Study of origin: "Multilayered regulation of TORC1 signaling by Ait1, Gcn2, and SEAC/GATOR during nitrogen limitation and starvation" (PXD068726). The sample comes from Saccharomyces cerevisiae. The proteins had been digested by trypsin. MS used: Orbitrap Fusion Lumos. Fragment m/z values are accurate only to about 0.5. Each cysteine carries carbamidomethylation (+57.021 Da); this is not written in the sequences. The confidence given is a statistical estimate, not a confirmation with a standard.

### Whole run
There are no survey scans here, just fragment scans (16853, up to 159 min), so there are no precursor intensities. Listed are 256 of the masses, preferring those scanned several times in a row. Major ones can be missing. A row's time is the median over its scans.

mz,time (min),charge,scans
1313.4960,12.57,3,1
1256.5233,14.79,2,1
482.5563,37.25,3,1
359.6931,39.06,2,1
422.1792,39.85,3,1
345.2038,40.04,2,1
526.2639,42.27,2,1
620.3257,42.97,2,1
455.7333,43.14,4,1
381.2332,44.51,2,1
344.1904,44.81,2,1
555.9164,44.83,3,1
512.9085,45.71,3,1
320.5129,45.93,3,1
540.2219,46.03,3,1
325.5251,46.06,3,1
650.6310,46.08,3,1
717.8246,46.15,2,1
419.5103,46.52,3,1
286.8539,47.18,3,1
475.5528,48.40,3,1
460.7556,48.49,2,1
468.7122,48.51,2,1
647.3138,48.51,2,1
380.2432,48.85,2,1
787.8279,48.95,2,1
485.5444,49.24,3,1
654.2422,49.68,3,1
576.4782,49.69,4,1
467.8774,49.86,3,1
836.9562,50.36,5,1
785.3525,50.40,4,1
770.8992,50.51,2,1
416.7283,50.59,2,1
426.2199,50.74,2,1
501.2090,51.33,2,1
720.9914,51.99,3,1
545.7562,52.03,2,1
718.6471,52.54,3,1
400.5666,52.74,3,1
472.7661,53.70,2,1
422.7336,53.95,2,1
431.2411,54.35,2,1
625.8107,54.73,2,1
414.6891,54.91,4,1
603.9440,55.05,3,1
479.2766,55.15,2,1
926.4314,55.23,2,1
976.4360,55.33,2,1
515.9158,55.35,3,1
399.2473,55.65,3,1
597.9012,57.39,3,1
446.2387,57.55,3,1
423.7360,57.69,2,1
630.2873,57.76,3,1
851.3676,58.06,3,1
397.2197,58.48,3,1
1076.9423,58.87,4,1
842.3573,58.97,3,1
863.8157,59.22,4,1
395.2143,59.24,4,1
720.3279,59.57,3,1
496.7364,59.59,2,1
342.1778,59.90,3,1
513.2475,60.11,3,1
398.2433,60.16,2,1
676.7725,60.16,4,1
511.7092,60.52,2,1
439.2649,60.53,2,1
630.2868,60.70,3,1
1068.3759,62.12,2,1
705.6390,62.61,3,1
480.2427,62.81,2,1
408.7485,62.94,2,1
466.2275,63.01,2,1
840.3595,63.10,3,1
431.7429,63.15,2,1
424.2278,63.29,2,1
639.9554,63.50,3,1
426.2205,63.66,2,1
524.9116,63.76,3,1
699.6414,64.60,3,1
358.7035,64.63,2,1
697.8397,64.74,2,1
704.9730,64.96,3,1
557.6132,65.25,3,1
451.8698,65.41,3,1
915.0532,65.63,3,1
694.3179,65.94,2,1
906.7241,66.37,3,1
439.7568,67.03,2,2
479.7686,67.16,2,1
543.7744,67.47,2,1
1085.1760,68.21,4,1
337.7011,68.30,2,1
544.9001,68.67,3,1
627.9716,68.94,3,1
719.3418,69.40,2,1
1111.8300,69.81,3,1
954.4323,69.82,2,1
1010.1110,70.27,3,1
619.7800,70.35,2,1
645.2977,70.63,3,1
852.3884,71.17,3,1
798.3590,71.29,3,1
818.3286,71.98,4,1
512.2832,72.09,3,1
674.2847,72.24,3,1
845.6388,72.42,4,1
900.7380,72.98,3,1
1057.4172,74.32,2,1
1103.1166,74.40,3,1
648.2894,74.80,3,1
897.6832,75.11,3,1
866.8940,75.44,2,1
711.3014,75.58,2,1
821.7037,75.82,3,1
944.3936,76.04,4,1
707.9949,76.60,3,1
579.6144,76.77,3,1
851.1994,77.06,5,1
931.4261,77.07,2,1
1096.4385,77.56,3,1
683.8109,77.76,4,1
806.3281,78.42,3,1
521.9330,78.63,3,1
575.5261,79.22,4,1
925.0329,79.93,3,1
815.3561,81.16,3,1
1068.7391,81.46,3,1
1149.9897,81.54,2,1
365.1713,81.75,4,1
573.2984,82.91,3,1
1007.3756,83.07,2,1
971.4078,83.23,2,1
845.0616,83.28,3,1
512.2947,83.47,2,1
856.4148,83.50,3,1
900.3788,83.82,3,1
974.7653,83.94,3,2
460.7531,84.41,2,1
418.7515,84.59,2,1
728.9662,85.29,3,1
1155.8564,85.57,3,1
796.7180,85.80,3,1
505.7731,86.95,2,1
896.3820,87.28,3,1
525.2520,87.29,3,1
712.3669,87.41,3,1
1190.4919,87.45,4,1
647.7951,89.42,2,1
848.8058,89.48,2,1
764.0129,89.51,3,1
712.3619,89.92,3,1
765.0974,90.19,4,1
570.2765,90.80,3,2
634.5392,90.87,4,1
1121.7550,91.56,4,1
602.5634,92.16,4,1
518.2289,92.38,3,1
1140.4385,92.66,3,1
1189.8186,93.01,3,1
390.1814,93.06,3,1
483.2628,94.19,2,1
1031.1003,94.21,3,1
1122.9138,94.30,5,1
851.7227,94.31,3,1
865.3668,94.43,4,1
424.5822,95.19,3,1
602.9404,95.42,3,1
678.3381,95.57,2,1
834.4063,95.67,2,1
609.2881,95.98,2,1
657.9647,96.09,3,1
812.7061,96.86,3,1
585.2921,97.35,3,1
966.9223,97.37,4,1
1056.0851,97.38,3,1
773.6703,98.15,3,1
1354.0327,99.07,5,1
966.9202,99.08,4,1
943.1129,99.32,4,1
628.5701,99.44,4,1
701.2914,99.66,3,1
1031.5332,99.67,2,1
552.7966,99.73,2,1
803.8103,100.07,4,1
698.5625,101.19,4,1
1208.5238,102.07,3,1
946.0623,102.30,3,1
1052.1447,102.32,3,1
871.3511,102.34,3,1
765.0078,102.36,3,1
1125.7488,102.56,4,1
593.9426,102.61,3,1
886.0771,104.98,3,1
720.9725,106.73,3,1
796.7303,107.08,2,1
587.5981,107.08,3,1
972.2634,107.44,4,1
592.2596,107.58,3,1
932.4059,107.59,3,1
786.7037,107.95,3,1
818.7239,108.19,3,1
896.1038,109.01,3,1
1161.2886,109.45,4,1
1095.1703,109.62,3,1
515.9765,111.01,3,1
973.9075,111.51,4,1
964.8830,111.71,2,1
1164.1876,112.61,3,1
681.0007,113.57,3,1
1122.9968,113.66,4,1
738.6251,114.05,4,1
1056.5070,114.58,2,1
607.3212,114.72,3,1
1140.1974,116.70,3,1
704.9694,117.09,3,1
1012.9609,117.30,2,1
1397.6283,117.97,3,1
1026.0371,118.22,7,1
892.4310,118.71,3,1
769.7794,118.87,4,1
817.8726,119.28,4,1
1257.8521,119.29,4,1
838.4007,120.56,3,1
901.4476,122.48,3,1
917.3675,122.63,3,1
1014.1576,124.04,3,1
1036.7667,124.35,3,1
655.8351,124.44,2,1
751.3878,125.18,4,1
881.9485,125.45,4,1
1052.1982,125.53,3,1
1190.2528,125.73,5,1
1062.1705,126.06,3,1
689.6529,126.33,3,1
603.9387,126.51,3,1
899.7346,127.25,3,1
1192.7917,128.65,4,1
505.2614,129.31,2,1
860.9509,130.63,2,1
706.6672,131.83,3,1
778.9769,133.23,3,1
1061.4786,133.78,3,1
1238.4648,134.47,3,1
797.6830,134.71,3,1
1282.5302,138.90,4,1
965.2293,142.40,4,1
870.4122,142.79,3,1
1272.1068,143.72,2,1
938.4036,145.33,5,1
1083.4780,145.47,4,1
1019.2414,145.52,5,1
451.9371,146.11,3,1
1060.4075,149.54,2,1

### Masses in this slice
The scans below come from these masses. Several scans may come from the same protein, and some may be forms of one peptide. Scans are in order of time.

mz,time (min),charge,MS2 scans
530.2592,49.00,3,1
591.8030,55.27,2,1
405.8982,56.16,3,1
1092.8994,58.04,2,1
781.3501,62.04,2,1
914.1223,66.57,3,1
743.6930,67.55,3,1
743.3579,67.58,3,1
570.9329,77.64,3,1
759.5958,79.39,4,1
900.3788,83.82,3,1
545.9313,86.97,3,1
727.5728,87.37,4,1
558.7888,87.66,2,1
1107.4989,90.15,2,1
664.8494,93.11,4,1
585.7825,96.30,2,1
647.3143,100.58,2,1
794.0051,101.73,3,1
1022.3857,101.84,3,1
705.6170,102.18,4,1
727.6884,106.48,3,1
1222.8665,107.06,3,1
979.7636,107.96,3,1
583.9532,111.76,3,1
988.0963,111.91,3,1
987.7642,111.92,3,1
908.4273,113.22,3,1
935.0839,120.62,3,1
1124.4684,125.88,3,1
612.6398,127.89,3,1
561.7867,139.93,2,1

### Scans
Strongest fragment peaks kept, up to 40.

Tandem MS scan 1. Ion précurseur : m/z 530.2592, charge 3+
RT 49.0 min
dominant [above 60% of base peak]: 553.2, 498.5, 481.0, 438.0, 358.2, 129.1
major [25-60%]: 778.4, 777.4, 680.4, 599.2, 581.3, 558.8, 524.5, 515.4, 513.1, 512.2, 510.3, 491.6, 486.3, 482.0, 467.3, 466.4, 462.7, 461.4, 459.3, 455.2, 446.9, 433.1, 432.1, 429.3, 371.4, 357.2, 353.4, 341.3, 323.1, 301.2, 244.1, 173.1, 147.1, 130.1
Match: QGSISSGPPPRS[Phospho]PNK, 98%
Source protein: mRNA stability protein IGO2 (IGO2, Q9P305)
Fragment matches: y1-18 at 129.1, y1 at 147.1, y3 at 358.2, y9^2 at 515.4, precursor-18^3 at 524.5, y10^2 at 558.8, y6-98 at 680.4

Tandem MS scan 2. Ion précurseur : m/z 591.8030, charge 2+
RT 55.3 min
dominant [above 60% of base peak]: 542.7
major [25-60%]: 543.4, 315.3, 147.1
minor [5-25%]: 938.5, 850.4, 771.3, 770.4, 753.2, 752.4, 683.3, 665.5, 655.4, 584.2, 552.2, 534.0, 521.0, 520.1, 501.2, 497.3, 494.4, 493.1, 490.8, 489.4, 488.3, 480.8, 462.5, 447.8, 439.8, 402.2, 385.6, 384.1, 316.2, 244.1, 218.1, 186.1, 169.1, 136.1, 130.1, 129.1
Match: RS[Phospho]ASISVSPAK, 70% / RSAS[Phospho]ISVSPAK, 20%
Too few site-determining ions to place the modification firmly.
Source protein: DNA replication ATP-dependent helicase/nuclease DNA2 (DNA2, P38859)
Fragment matches (best match): a1 or y1-18 at 129.1, y1 at 147.1, y2 at 218.1, y3 at 315.3, b4-98 at 384.1, y4 at 402.2, b5-98 at 497.3, y5 at 501.2, precursor-98^2 at 542.7, b6-98 at 584.2, b7-98 or y7-18 at 683.3, b8-98 at 770.4, b8-98 M+1 at 771.3, b8-18 at 850.4, b10-98 at 938.5

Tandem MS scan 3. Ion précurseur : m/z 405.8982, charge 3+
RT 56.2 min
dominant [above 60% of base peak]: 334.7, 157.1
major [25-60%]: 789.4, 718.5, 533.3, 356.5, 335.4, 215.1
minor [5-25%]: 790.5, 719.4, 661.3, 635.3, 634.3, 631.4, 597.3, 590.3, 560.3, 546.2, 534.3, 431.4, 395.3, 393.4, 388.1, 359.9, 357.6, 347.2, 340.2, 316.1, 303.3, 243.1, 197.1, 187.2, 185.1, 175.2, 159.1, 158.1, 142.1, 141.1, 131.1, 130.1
Match: ALELASAEQRK, 99%
Source protein: Farnesyl pyrophosphate synthase (ERG20, P08524)
Fragment matches: y1-17 at 130.1, a2 at 157.1, b2 at 185.1, y2 at 303.3, y5^2 at 316.1, y6^2 at 359.9, b8^2 at 393.4, y7^2 at 395.3, y3 at 431.4, y4 at 560.3, y5 at 631.4, y6 at 718.5, y6 M+1 at 719.4, y7 at 789.4, y7 M+1 at 790.5

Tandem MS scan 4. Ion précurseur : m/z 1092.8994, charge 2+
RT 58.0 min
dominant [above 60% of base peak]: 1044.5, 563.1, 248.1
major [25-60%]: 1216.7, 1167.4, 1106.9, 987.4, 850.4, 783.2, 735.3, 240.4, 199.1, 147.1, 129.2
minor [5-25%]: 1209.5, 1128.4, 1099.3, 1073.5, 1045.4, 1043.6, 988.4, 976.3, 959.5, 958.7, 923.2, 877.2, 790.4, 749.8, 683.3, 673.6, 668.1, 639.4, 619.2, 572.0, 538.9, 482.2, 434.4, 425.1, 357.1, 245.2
Match: LGS[Phospho]EEDEEGDGHDGDEGETK, 99%
Source protein: Repression factor of MSEs protein 1 (RFM1, Q12192)
Fragment matches: y1-18 at 129.2, y1 at 147.1, b3-98 at 240.4, y2 at 248.1, y4 at 434.4, y5 at 563.1, b12-98^2 at 619.2, y13^2 at 673.6, a6 at 683.3, y7 at 735.3, y8 at 850.4, y9 at 987.4, y9 M+1 at 988.4, y10 at 1044.5, y10 M+1 at 1045.4, y12 at 1216.7

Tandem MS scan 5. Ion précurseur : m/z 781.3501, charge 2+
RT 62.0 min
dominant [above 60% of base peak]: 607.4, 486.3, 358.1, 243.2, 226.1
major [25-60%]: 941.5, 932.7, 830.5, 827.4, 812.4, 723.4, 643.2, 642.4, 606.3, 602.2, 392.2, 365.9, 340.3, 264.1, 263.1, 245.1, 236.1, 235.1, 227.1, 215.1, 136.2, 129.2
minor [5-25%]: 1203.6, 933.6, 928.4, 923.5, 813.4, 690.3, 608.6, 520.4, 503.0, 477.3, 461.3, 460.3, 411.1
Match: LEDFETSSS[Phospho]PNKK, 90% / LEDFETSS[Phospho]SPNKK, 5%
Too few site-determining ions to place the modification firmly.
Source protein: Uroporphyrinogen-III C-methyltransferase (MET1, P36150)
Fragment matches (best match): y1-18 at 129.2, a2 at 215.1, b2 at 243.2, b3-18 at 340.3, b3 at 358.1, a4 at 477.3, y4 at 486.3, y9-18^2 at 520.4, a5 at 606.3, y6-98 at 642.4, y6-17 at 723.4, y7 at 827.4, y8-98 at 830.5, y8 at 928.4

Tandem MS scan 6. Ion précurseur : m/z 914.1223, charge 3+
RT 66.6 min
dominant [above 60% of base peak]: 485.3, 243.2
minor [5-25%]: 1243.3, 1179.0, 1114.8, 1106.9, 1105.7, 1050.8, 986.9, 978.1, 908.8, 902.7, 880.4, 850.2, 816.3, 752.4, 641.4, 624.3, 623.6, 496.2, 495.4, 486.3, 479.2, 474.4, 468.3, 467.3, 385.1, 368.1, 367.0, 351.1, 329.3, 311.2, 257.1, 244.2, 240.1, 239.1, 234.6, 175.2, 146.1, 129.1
Match: QQQQQQQQQQQQQQSIFDPGRR, 90%
Source protein: Uncharacterized protein YLR177W (YLR177W, Q06251)
Fragment matches: b2^2 at 129.1, y1 at 175.2, b2-18 at 239.1, b2-17 at 240.1, y4^2 at 243.2, b2 at 257.1, b3-18 at 367.0, b3-17 at 368.1, b3 at 385.1, y4-18 at 467.3, y4-17 at 468.3, y8^2 at 474.4, y4 at 485.3, y4 M+1 at 486.3, b4-18 at 495.4, b4-17 at 496.2, b5-17 at 624.3, b5 at 641.4, b6-17 at 752.4, b7-17 at 880.4, y16^2 at 986.9, y17^2 at 1050.8, y18-18^2 at 1105.7, y18^2 at 1114.8, y19^2 at 1179.0

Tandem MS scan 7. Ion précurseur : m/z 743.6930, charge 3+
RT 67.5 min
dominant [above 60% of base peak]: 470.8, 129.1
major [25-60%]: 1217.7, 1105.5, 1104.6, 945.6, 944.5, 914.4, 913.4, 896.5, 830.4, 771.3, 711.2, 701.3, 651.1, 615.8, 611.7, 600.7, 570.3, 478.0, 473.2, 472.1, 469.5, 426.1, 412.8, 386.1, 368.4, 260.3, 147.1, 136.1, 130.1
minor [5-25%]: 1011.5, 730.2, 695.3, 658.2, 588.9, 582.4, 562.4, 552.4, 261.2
Match: ARSS[Phospho]SVSNAALCNTEKPDLK at M+1, 45% / ARS[Phospho]SSVSNAALCNTEKPDLK at M+1, 40% / ARSSS[Phospho]VSNAALCNTEKPDLK at M+1, 10% / ARSSSVS[Phospho]NAALCNTEKPDLK at M+1, 5%
Too few site-determining ions to place the modification firmly.
Source protein: GLC7-interacting protein 3 (GIP3, Q03016)
Fragment matches (best match): y1-18 at 129.1, y1 at 147.1, y2 at 260.3, b8-98^2 at 386.1, b9^2 at 470.8, y4 at 472.1, b6-98 at 570.3, y5-18 at 582.4, b13-98^2 at 651.1, b14-98^2 at 701.3, b8-98 at 771.3, y7 or y15^2 at 830.4, b10-98 at 913.4, y8 at 944.5, b10 at 1011.5, y9 at 1104.6, y9 M+1 at 1105.5, y10 at 1217.7

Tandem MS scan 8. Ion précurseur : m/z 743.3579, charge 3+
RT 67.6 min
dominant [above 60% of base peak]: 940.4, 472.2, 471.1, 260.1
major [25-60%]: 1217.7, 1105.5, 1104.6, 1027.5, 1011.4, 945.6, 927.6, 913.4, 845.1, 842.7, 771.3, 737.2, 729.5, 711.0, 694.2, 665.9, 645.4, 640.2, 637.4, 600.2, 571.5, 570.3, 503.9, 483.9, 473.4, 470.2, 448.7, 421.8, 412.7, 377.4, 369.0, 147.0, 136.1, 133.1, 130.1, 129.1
Match: ARSSS[Phospho]VSNAALCNTEKPDLK, 35% / ARSSSVS[Phospho]NAALCNTEKPDLK, 25% / ARSS[Phospho]SVSNAALCNTEKPDLK, 20% / ARS[Phospho]SSVSNAALCNTEKPDLK, 20%
Too few site-determining ions to place the modification firmly.
Source protein: GLC7-interacting protein 3 (GIP3, Q03016)
Fragment matches (best match): y1-18 at 129.1, y1 at 147.0, y2 at 260.1, b9-98^2 at 421.8, b5-98 or b9^2 at 471.1, y4 at 472.2, y4 M+1 at 473.4, b6-98 at 570.3, y5 at 600.2, precursor-98^3 at 711.0, y6 at 729.5, y13^2 or b7-18 at 737.2, b8-98 at 771.3, b17^2 at 927.6, b9 at 940.4, b10 at 1011.4, y9 at 1104.6, y9 M+1 at 1105.5, y10 at 1217.7

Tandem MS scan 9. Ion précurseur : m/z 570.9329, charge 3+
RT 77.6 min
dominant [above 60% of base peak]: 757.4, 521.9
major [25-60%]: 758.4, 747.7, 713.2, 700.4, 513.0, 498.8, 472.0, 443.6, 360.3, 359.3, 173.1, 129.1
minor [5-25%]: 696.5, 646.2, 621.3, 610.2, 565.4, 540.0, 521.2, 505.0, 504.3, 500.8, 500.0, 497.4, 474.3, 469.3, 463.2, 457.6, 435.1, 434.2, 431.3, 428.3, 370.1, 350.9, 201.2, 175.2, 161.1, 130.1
Match: TS[Phospho]SNNELKGPEDLAR, 45% / TSS[Phospho]NNELKGPEDLAR, 30% / T[Phospho]SSNNELKGPEDLAR, 25%
Too few site-determining ions to place the modification firmly.
Source protein: 66 kDa U4/U6.U5 small nuclear ribonucleoprotein component (SNU66, Q12420)
Fragment matches (best match): y1 at 175.2, y6^2 at 350.9, y3 at 359.3, y8^2 at 443.6, y4 at 474.3, b9-18^2 at 497.4, y11^2 at 621.3, y6 at 700.4, b6 at 713.2, y7 at 757.4, y7 M+1 at 758.4

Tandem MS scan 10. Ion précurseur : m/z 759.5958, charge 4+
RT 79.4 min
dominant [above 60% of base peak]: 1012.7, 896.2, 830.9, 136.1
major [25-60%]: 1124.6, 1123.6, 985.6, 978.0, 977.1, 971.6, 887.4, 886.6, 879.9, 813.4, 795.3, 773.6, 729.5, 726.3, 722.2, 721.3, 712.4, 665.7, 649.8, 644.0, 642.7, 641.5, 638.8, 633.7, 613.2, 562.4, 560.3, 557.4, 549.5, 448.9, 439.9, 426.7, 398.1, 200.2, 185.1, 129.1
Match: KGLAEAAATTAYEDSES[Phospho]HPQIEEQSHR, 70% / KGLAEAAATTAYEDS[Phospho]ESHPQIEEQSHR, 15%
Too few site-determining ions to place the modification firmly.
Source protein: Nuclear migration protein NUM1 (NUM1, Q00402)
Fragment matches (best match): Imm-Y at 136.1, y3^2 at 200.2, y9^2 at 562.4, b7 at 641.5, y11-98^2 at 665.7, b8 at 712.4, y13-98^2 at 773.6, b9 at 813.4, y14^2 or b24^3 at 879.9, a10 at 886.6, y16-98^2 at 977.1, b11 at 985.6, y17-98^2 at 1012.7, y9 at 1123.6, y9 M+1 at 1124.6

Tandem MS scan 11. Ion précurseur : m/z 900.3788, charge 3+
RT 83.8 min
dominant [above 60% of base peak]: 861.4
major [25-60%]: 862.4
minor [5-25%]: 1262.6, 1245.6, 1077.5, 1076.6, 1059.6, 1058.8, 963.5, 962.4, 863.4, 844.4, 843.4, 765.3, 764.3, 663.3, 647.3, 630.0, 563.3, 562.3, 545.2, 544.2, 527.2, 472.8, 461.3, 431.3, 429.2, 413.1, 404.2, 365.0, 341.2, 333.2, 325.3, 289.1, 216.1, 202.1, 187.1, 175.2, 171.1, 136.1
Match: SNSS[Phospho]ADISDTEYSGENTPTTTGAASR, 45% / SNS[Phospho]SADISDTEYSGENTPTTTGAASR, 40% / SNSSADIS[Phospho]DTEYSGENTPTTTGAASR, 5%
Too few site-determining ions to place the modification firmly.
Source protein: Repression factor of MSEs protein 1 (RFM1, Q12192)
Fragment matches (best match): Imm-Y at 136.1, y1 at 175.2, b2 at 202.1, b3 at 289.1, y3 at 333.2, y4 at 404.2, b5-98 at 429.2, y9^2 at 431.3, y5 at 461.3, b5 at 527.2, b6-98 at 544.2, y6 at 562.3, y6 M+1 at 563.3, y7 at 663.3, y8 at 764.3, y8 M+1 at 765.3, y9-18 at 843.4, y9 at 861.4, y9 M+1 at 862.4, y10 at 962.4, y11 at 1076.6, y11 M+1 at 1077.5, y13-17 at 1245.6, y13 at 1262.6

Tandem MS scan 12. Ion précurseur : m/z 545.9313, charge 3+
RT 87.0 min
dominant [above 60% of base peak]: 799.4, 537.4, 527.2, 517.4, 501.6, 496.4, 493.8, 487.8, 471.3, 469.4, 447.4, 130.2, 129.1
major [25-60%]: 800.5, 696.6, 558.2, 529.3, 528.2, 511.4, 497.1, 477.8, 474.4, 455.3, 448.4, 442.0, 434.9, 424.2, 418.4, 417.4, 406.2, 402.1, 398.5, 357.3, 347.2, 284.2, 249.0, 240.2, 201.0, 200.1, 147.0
Match: none found

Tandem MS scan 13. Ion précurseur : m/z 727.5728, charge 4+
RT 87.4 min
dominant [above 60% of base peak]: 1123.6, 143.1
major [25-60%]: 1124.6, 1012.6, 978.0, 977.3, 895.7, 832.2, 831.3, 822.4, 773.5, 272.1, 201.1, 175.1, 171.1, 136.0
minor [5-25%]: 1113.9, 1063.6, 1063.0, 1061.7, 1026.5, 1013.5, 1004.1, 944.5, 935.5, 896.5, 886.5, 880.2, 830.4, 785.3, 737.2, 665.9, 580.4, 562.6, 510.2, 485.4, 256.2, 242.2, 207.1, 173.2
Match: GLAEAAATTAYEDSES[Phospho]HPQIEEQSHR, 50% / GLAEAAATTAYEDS[Phospho]ESHPQIEEQSHR, 35%
Too few site-determining ions to place the modification firmly.
Source protein: Nuclear migration protein NUM1 (NUM1, Q00402)
Fragment matches (best match): Imm-Y at 136.0, a2 at 143.1, b2 at 171.1, y1 at 175.1, b3 at 242.2, y4-17 at 510.2, y9^2 at 562.6, y13-98^2 at 773.5, y6 at 785.3, y13^2 at 822.4, y14^2 at 880.2, y15-98^2 at 895.7, y15-18^2 at 935.5, y15^2 at 944.5, y16-98^2 at 977.3, y17-98^2 at 1012.6, y8 at 1026.5, y17^2 or b20^2 at 1061.7, y18-98^2 at 1063.0, y9 at 1123.6, y9 M+1 at 1124.6

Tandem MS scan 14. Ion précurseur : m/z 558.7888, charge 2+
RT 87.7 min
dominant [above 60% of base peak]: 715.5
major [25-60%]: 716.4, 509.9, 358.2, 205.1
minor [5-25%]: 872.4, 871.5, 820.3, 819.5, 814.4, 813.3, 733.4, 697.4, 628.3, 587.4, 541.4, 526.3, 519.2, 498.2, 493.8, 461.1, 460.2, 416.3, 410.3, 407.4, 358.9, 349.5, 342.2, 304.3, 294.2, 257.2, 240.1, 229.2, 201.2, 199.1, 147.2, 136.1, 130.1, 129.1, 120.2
Match: FGVPVRS[Phospho]FK, 99%
Source protein: Small ribosomal subunit protein RACK1 (ASC1, P38011)
Fragment matches: y1-18 at 129.1, y1 at 147.2, b2 at 205.1, y2 at 294.2, b3 at 304.3, y6-98^2 at 358.2, y5^2 at 358.9, y6^2 at 407.4, precursor-98^2 at 509.9, y4-98 at 519.2, y6-98 at 715.5, y6 at 813.3, y8-98 at 871.5

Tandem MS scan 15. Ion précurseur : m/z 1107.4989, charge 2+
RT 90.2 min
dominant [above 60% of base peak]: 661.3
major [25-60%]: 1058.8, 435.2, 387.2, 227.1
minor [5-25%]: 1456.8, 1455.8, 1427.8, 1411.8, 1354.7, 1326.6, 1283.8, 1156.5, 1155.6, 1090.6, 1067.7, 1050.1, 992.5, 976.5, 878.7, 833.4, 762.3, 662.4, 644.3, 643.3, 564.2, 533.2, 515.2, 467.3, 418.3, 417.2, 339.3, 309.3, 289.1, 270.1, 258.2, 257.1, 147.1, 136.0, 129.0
Match: RIS[Phospho]QTYFNYQATPECQK, 90% / RISQT[Phospho]YFNYQATPECQK, 10%
Too few site-determining ions to place the modification firmly.
Source protein: Vacuolar cation-chloride cotransporter 1 (VHC1, P38329)
Fragment matches (best match): y1-18 or a1 at 129.0, Imm-Y at 136.0, y1 at 147.1, y2-18 at 257.1, b2 at 270.1, b3-98 at 339.3, y3-18 at 417.2, y3 at 435.2, b4-98 at 467.3, y4 at 564.2, y5-18 at 643.3, y5-17 at 644.3, y5 at 661.3, y5 M+1 at 662.4, y6 at 762.3, y7 at 833.4, b7 at 976.5, b8-98 at 992.5, precursor-98^2 at 1058.8, b8 at 1090.6, b9-98 at 1155.6, b9-98 M+1 at 1156.5, b11-98 at 1354.7

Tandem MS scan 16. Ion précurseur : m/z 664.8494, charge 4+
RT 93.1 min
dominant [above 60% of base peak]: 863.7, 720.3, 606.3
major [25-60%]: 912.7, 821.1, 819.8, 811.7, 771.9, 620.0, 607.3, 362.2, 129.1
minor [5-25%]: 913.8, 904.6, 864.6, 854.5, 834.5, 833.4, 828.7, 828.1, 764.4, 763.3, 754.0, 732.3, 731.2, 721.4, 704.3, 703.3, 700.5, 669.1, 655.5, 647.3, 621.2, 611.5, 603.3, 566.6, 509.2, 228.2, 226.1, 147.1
Match: KPPHSQGKIS[Phospho]PVSESLAINPFSQK, 75% / KPPHS[Phospho]QGKISPVSESLAINPFSQK, 10% / KPPHSQGKISPVS[Phospho]ESLAINPFSQK, 5% / KPPHSQGKISPVSES[Phospho]LAINPFSQK, 5%
Too few site-determining ions to place the modification firmly.
Source protein: mRNA transport factor GFD1 (GFD1, Q04839)
Fragment matches (best match): y1-18 at 129.1, y1 at 147.1, b2 at 226.1, y3 at 362.2, y4 at 509.2, y5 at 606.3, y5 M+1 at 607.3, b12-98^2 at 620.0, b12^2 at 669.1, y6-17 or b13-18^2 at 703.3, a7 or y19^3 at 704.3, y6 at 720.3, y6 M+1 at 721.4, b7 at 732.3, b15-98^2 at 771.9, b16-98^2 at 828.1, y7 at 833.4, b17-98^2 at 863.7, y8 at 904.6, b17^2 at 912.7

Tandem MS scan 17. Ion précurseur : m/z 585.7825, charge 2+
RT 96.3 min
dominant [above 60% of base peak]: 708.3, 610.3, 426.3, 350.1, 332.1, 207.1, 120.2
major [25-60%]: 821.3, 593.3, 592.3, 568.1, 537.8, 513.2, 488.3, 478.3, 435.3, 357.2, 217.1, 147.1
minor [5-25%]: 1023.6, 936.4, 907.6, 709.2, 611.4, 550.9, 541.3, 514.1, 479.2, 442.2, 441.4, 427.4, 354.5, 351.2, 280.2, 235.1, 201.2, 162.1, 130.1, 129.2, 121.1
Match: FSDLPSS[Phospho]PIK, 90% / FSDLPS[Phospho]SPIK, 5%
Too few site-determining ions to place the modification firmly.
Source protein: DNA replication ATP-dependent helicase/nuclease DNA2 (DNA2, P38859)
Fragment matches (best match): y1-18 at 129.2, y1 at 147.1, a2 at 207.1, b2-18 at 217.1, b2 at 235.1, b3-18 at 332.1, b3 at 350.1, b3 M+1 at 351.2, y3 at 357.2, y4-98 at 426.3, y4-98 M+1 at 427.4, y6-98 at 610.3, y6 at 708.3, y6 M+1 at 709.2, y7 at 821.3, y8 at 936.4, y9 at 1023.6

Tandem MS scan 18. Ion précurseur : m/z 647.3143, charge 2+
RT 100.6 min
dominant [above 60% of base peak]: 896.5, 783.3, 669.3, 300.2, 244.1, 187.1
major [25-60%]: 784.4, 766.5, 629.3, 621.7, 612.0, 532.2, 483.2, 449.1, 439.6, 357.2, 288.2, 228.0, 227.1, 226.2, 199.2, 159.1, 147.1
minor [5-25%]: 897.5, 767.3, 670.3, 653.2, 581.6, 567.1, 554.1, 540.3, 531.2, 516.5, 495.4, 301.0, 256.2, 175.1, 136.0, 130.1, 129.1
Match: DAIINGEGS[Phospho]LPK, 99%
Source protein: COMPASS component SPP1 (SPP1, Q03012)
Fragment matches: y1-18 at 129.1, y1 at 147.1, a2 at 159.1, b2 at 187.1, y2-18 at 226.2, y2 at 244.1, b3 at 300.2, y3 at 357.2, y7-98 at 669.3, y7-98 M+1 at 670.3, y7 at 767.3, y8-98 at 783.3, y8-98 M+1 at 784.4, y9-98 at 896.5, y9-98 M+1 at 897.5

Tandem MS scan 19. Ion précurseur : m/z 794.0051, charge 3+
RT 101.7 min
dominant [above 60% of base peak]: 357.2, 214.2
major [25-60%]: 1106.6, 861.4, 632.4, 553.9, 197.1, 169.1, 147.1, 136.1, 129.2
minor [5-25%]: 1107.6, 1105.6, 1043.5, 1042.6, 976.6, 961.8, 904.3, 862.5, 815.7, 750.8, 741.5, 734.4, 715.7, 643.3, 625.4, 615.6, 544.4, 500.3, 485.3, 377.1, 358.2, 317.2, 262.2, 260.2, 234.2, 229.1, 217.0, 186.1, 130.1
Match: VNFDSANNMS[Phospho]DEDGGDFKPLK, 70% / VNFDS[Phospho]ANNMSDEDGGDFKPLK, 30%
Too few site-determining ions to place the modification firmly.
Source protein: 66 kDa U4/U6.U5 small nuclear ribonucleoprotein component (SNU66, Q12420)
Fragment matches (best match): y1-18 at 129.2, y1 at 147.1, a2 at 186.1, b2-17 at 197.1, b2 at 214.2, y2 at 260.2, y3 at 357.2, y3 M+1 at 358.2, y4 at 485.3, y10-18^2 at 544.4, y5 at 632.4, y13-18^2 at 750.8, y8 at 861.4, y8 M+1 at 862.5, y9 at 976.6, y10 at 1105.6

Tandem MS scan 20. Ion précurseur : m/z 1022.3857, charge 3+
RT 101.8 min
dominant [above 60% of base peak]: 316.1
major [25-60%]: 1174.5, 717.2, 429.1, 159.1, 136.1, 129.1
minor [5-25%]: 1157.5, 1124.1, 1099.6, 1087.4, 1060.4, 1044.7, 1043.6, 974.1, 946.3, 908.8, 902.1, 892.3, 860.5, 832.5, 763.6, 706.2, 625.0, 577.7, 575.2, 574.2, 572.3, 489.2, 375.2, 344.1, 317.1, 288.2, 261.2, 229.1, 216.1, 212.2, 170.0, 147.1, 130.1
Match: WEIYNDS[Phospho]DDDDDNNVNNNDNNNNNK at M+1, 95%
Source protein: Spindle assembly checkpoint component MAD1 (MAD1, P40957)
Fragment matches: y1-18 at 129.1, Imm-Y at 136.1, y1 at 147.1, Imm-W at 159.1, y2 at 261.2, a2 at 288.2, b2 at 316.1, y3 at 375.2, b3 at 429.1, y4 at 489.2, b5 at 706.2, y6 at 717.2, y7 at 832.5, y8 at 946.3, y9 at 1060.4, y10-17 at 1157.5, y10 at 1174.5

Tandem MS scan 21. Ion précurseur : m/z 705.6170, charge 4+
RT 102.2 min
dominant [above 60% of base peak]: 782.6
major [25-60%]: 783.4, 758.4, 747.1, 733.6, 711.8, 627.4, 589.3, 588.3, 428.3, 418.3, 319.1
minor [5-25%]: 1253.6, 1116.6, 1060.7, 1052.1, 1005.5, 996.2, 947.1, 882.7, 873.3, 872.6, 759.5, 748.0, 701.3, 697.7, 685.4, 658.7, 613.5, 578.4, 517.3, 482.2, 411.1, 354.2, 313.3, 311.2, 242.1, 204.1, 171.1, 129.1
Match: RNT[Phospho]QPVLNLHPAAAPTNDAGLAVVDGK, 99%
Source protein: Uncharacterized protein YLR177W (YLR177W, Q06251)
Fragment matches: a1 or y1-18 at 129.1, y2 at 204.1, y3 at 319.1, b3-98 at 354.2, y4 at 418.3, b4-98 at 482.2, y5 at 517.3, b10-98^2 at 578.4, y6 at 588.3, b12^2 at 711.8, b14-98^2 at 733.6, b13^2 at 747.1, y8 at 758.4, y8 M+1 at 759.5, b14^2 at 782.6, b16-18^2 at 872.6, b18-98^2 at 947.1, b18^2 at 996.2, b9 or b21^2 at 1116.6, b10 at 1253.6

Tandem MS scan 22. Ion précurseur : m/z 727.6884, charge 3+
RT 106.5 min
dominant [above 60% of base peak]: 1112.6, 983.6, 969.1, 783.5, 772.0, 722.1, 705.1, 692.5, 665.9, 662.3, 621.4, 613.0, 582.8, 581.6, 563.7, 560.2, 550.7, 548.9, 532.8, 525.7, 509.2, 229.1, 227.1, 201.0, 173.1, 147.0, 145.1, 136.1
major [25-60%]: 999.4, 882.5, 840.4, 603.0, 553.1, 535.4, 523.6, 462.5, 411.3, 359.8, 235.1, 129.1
Match: ATS[Phospho]ADLTSELETVEELHKK, 85% / AT[Phospho]SADLTSELETVEELHKK, 5%
Too few site-determining ions to place the modification firmly.
Source protein: Inner nuclear membrane protein HEH2 (HEH2, Q03281)
Fragment matches (best match): y1-18 at 129.1, a2 at 145.1, y1 at 147.0, b2 at 173.1, b4 at 411.3, b10^2 at 535.4, y13^2 at 772.0, y6 at 783.5, y7 at 882.5, b18-98^2 at 969.1, y8 at 983.6, y9 at 1112.6

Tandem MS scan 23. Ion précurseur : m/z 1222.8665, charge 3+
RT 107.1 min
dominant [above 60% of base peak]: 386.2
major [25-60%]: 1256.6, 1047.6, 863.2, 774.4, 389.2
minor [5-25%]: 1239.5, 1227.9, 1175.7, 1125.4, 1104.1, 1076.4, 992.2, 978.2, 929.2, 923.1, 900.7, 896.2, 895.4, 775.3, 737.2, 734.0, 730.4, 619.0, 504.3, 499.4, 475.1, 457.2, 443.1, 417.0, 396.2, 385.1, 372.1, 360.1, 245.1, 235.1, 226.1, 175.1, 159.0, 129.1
Match: unassigned

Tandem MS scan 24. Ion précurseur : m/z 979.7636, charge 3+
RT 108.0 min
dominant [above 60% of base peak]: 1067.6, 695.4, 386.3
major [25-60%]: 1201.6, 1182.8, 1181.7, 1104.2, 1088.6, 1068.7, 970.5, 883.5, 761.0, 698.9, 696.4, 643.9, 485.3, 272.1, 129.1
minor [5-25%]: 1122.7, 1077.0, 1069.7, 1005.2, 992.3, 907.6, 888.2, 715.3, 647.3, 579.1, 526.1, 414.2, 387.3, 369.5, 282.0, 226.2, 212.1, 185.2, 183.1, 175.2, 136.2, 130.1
Match: TTS[Phospho]AAEYSDDYEDVQNPSSTPIVPNR at M+1, 20% / TTSAAEYS[Phospho]DDYEDVQNPSSTPIVPNR at M+1, 20% / TTSAAEY[Phospho]SDDYEDVQNPSSTPIVPNR at M+1, 15% / TT[Phospho]SAAEYSDDYEDVQNPSSTPIVPNR at M+1, 15%
Too few site-determining ions to place the modification firmly.
Source protein: DNA replication ATP-dependent helicase/nuclease DNA2 (DNA2, P38859), if the peptide is right
Fragment matches (best match): Imm-Y at 136.2, y1 at 175.2, b2-18 at 185.2, y3 at 386.3, y3 M+1 at 387.3, b5-98 at 414.2, y4 at 485.3, y6 at 695.4, y6 M+1 at 696.4, y8 at 883.5, y9 at 970.5, y10 at 1067.6, y10 M+1 at 1068.7, y11 at 1181.7, y11 M+1 at 1182.8

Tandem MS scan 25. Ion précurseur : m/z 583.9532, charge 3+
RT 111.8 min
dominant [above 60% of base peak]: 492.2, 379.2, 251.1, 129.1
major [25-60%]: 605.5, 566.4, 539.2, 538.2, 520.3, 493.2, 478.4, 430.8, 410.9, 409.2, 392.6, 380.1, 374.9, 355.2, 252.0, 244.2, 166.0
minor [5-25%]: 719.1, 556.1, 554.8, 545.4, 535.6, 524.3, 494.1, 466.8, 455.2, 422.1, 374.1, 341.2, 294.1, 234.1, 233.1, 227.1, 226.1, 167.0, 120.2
Match: LHQLLNDS[Phospho]PLEDKF at M+1, 99%
Source protein: Fructose-2,6-bisphosphatase (FBP26, P32604)
Fragment matches: y1 at 166.0, b2-18 at 233.1, b2 at 251.1, y2 at 294.1, y6^2 at 374.9, b3 at 379.2, b3 M+1 at 380.1, y3 at 409.2, y8-98^2 at 466.8, b4 at 492.2, b4 M+1 at 493.2, y4 at 538.2, b5 at 605.5

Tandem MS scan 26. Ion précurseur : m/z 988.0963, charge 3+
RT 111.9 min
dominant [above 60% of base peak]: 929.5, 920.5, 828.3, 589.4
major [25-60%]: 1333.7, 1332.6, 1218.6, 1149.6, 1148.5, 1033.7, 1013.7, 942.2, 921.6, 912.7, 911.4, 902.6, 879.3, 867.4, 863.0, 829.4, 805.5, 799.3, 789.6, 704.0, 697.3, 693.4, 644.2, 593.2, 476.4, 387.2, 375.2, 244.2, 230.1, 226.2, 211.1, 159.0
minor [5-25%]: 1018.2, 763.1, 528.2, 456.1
Match: MPTNRIDTPCES[Phospho]EDSDLDTDLTSIR at M+1, 45% / MPTNRIDTPCESEDS[Phospho]DLDTDLTSIR at M+1, 25% / MPTNRIDT[Phospho]PCESEDSDLDTDLTSIR at M+1, 20%
Too few site-determining ions to place the modification firmly.
Source protein: Vacuolar cation-chloride cotransporter 1 (VHC1, P38329)
Fragment matches (best match): b2-18 at 211.1, y3 at 375.2, y4 at 476.4, y5 at 589.4, y7 at 805.5, b7 at 828.3, b7 M+1 at 829.4, y15-18^2 or y23-98^3 at 879.3, b8-18 at 911.4, y8 at 920.5, y8 M+1 at 921.6, b8 at 929.5, y9 at 1033.7, y10 at 1148.5, y10 M+1 at 1149.6, y12-18 at 1332.6

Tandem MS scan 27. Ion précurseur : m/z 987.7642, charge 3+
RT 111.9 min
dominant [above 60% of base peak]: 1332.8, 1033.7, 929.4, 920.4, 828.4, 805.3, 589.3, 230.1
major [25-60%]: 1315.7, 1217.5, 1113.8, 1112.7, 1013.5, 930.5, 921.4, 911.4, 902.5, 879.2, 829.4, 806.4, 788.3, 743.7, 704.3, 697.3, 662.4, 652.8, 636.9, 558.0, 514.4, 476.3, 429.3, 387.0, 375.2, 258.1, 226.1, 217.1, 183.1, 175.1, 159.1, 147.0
Match: MPTNRIDTPCESEDS[Phospho]DLDTDLTSIR, 50% / MPTNRIDTPCES[Phospho]EDSDLDTDLTSIR, 45%
Too few site-determining ions to place the modification firmly.
Source protein: Vacuolar cation-chloride cotransporter 1 (VHC1, P38329)
Fragment matches (best match): y1 at 175.1, y3 at 375.2, y4 at 476.3, y5 at 589.3, y6 at 704.3, y7-17 at 788.3, y7 at 805.3, y7 M+1 at 806.4, b7 at 828.4, b7 M+1 at 829.4, y23-98^3 or y15-18^2 at 879.2, y8-18 at 902.5, y8 at 920.4, b8 at 929.4, b8 M+1 at 930.5, y11-98 at 1217.5, y11 or b11 at 1315.7

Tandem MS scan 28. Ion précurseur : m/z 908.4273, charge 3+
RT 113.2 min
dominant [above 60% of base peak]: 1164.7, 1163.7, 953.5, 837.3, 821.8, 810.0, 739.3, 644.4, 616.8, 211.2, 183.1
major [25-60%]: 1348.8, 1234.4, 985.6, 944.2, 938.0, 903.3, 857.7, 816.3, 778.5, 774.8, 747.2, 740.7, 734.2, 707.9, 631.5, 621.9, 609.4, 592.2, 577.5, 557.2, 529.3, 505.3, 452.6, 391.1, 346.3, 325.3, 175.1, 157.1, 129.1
Match: RNDGNTSASDTDNIPLLTPINS[Phospho]GNR at M+1, 98%
Source protein: GLC7-interacting protein 3 (GIP3, Q03016)
Fragment matches: a1 at 129.1, y1-18 at 157.1, y1 at 175.1, y3 at 346.3, b9^2 at 452.6, y5-98 at 529.3, b5 at 557.2, y11^2 at 631.5, y7-98 at 739.3, b8 at 816.3, y7 at 837.3, b9 at 903.3, y11-98 at 1163.7, b12 at 1234.4, b13 at 1348.8

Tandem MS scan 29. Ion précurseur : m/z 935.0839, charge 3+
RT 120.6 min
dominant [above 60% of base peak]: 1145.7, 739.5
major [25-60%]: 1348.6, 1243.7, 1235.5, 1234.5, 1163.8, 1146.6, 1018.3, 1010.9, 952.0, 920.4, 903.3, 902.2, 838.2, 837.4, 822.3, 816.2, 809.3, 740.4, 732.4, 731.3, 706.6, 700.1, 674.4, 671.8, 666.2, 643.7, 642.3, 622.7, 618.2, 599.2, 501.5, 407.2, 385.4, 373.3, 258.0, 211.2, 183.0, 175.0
Match: RNDGNTSASDTDNIPLLT[Phospho]PINS[Phospho]GNR at M+1, 98%
Source protein: GLC7-interacting protein 3 (GIP3, Q03016)
Fragment matches: y1 at 175.0, b7^2 at 373.3, b12^2 at 618.2, y6-98 at 642.3, b14^2 at 731.3, b8 at 816.2, y7 at 837.4, y7 M+1 at 838.2, precursor-98^3 at 902.2, b9 at 903.3, y8-98 at 920.4, y8 or b10 at 1018.3, b21^2 at 1145.7, b12 at 1234.5, b12 M+1 at 1235.5, b13 at 1348.6

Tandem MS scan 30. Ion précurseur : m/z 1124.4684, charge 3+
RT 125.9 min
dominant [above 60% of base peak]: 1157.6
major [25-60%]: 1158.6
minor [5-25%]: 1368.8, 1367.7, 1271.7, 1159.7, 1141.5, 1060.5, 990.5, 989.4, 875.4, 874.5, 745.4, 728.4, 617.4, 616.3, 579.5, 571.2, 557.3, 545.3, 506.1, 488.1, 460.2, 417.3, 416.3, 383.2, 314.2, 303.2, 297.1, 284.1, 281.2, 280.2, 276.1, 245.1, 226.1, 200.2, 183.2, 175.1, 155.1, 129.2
Match: FQDDEQNAGEDDNDIMS[Phospho]PLPADEEAELQR, 99%
Source protein: DNA replication licensing factor MCM3 (MCM3, P24279)
Fragment matches: y1 at 175.1, b2 at 276.1, y2 at 303.2, y3 at 416.3, b4-18 at 488.1, b4 at 506.1, y4 at 545.3, y10^2 at 579.5, y5 at 616.3, y5 M+1 at 617.4, y6-17 at 728.4, y6 at 745.4, y7 at 874.5, y7 M+1 at 875.4, y8 at 989.4, y8 M+1 at 990.5, y9 at 1060.5, y10 at 1157.6, y10 M+1 at 1158.6, y12 at 1367.7, y12 M+1 at 1368.8

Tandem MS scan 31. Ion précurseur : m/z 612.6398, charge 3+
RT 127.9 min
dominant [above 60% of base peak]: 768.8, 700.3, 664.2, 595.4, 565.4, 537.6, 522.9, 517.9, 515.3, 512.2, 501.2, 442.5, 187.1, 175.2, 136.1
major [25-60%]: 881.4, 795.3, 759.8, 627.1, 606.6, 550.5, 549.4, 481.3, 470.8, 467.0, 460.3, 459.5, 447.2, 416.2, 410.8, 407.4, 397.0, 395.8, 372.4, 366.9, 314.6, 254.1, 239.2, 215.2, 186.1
Match: DVGQDGLQAAISYATGNR, 90%
Source protein: Metacaspase-1 (MCA1, Q08601)
Fragment matches: Imm-Y at 136.1, y1 at 175.2, a2 at 187.1, b2 at 215.2, y4 at 447.2, y10^2 at 512.2, b5 at 515.3, y8 at 881.4

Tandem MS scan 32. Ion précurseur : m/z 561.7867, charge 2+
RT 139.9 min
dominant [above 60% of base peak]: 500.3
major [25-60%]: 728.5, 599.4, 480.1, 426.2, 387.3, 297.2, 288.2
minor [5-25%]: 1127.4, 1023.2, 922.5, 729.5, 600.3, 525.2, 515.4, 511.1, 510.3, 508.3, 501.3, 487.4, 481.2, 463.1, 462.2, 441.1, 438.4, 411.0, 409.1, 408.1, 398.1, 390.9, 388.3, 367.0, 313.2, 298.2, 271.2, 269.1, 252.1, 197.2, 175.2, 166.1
Match: [Acetyl]-AS[Phospho]NEVLVLR, 99%
Source protein: Small ribosomal subunit protein RACK1 (ASC1, P38011)
Fragment matches: y1 at 175.2, y2-17 at 271.2, y2 at 288.2, b3-98 at 297.2, a3 at 367.0, y3 at 387.3, y3 M+1 at 388.3, b4-98 at 426.2, y4 at 500.3, y4 M+1 at 501.3, b5-98 at 525.2, y5 at 599.4, y5 M+1 at 600.3, y6 at 728.5, y6 M+1 at 729.5

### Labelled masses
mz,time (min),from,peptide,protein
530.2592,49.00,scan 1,QGSISSGPPPRS[Phospho]PNK,IGO2
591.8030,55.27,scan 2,RS[Phospho]ASISVSPAK (site uncertain),DNA2
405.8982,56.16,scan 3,ALELASAEQRK,ERG20
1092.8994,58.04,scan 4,LGS[Phospho]EEDEEGDGHDGDEGETK,RFM1
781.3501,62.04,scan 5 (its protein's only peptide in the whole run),LEDFETSSS[Phospho]PNKK (site uncertain),MET1 (rests on one peptide)
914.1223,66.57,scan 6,QQQQQQQQQQQQQQSIFDPGRR,YLR177W
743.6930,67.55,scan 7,ARSS[Phospho]SVSNAALCNTEKPDLK at M+1 (site uncertain),GIP3
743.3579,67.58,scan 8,ARSSS[Phospho]VSNAALCNTEKPDLK (site uncertain),GIP3
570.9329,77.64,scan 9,TS[Phospho]SNNELKGPEDLAR (site uncertain),SNU66
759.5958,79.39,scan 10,KGLAEAAATTAYEDSES[Phospho]HPQIEEQSHR (site uncertain),NUM1
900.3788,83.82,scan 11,SNSS[Phospho]ADISDTEYSGENTPTTTGAASR (site uncertain),RFM1
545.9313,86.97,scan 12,no label,-
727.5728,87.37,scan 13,GLAEAAATTAYEDSES[Phospho]HPQIEEQSHR (site uncertain),NUM1
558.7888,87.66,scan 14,FGVPVRS[Phospho]FK,ASC1
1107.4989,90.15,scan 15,RIS[Phospho]QTYFNYQATPECQK (site uncertain),VHC1
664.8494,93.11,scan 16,KPPHSQGKIS[Phospho]PVSESLAINPFSQK (site uncertain),GFD1
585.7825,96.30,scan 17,FSDLPSS[Phospho]PIK (site uncertain),DNA2
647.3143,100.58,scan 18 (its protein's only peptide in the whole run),DAIINGEGS[Phospho]LPK,SPP1 (rests on one peptide)
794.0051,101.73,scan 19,VNFDSANNMS[Phospho]DEDGGDFKPLK (site uncertain),SNU66
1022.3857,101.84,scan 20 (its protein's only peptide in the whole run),WEIYNDS[Phospho]DDDDDNNVNNNDNNNNNK at M+1,MAD1 (rests on one peptide)
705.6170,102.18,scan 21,RNT[Phospho]QPVLNLHPAAAPTNDAGLAVVDGK,YLR177W
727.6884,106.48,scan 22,ATS[Phospho]ADLTSELETVEELHKK (site uncertain),HEH2
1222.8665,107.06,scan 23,no label,-
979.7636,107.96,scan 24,TTS[Phospho]AAEYSDDYEDVQNPSSTPIVPNR at M+1 (only a guess),"DNA2, if the peptide is right"
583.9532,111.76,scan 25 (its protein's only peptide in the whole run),LHQLLNDS[Phospho]PLEDKF at M+1,FBP26 (rests on one peptide)
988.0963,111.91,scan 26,MPTNRIDTPCES[Phospho]EDSDLDTDLTSIR at M+1 (site uncertain),VHC1
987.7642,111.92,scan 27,MPTNRIDTPCESEDS[Phospho]DLDTDLTSIR (site uncertain),VHC1
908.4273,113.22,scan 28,RNDGNTSASDTDNIPLLTPINS[Phospho]GNR at M+1,GIP3
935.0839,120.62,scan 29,RNDGNTSASDTDNIPLLT[Phospho]PINS[Phospho]GNR at M+1,GIP3
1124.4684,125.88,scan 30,FQDDEQNAGEDDNDIMS[Phospho]PLPADEEAELQR,MCM3
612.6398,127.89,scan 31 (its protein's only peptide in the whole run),DVGQDGLQAAISYATGNR,MCA1 (rests on one peptide)
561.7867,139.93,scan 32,[Acetyl]-AS[Phospho]NEVLVLR,ASC1

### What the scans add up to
- Scans 2 and 17: 2 peptides of DNA replication ATP-dependent helicase/nuclease DNA2 (DNA2, P38859). These scans cover residues 10-20 and 231-240 of its 1522 residues. Scan 24 may belong here too.
- Scans 4 and 11: 2 peptides of Repression factor of MSEs protein 1 (RFM1, Q12192). These scans cover residues 103-128 and 213-232 of its 310 residues.
- Scans 6 and 21: 2 peptides of Uncharacterized protein YLR177W (YLR177W, Q06251). These scans cover residues 156-177 and 233-259 of its 628 residues.
- Scans 7, 8, 28 and 29: 2 peptides of GLC7-interacting protein 3 (GIP3, Q03016). These scans cover residues 62-106 of its 1276 residues.
- Scans 9 and 19: 2 peptides of 66 kDa U4/U6.U5 small nuclear ribonucleoprotein component (SNU66, Q12420). These scans cover residues 259-279 and 330-344 of its 587 residues.
- Scans 10 and 13: 2 peptides of Nuclear migration protein NUM1 (NUM1, Q00402). These scans cover residues 2478-2504 of its 2748 residues.
- Scans 14 and 32: 2 peptides of Small ribosomal subunit protein RACK1 (ASC1, P38011). These scans cover residues 2-10 and 54-62 of its 319 residues.
- Scans 15, 26 and 27: 2 peptides of Vacuolar cation-chloride cotransporter 1 (VHC1, P38329). These scans cover residues 32-48 and 904-928 of its 1120 residues.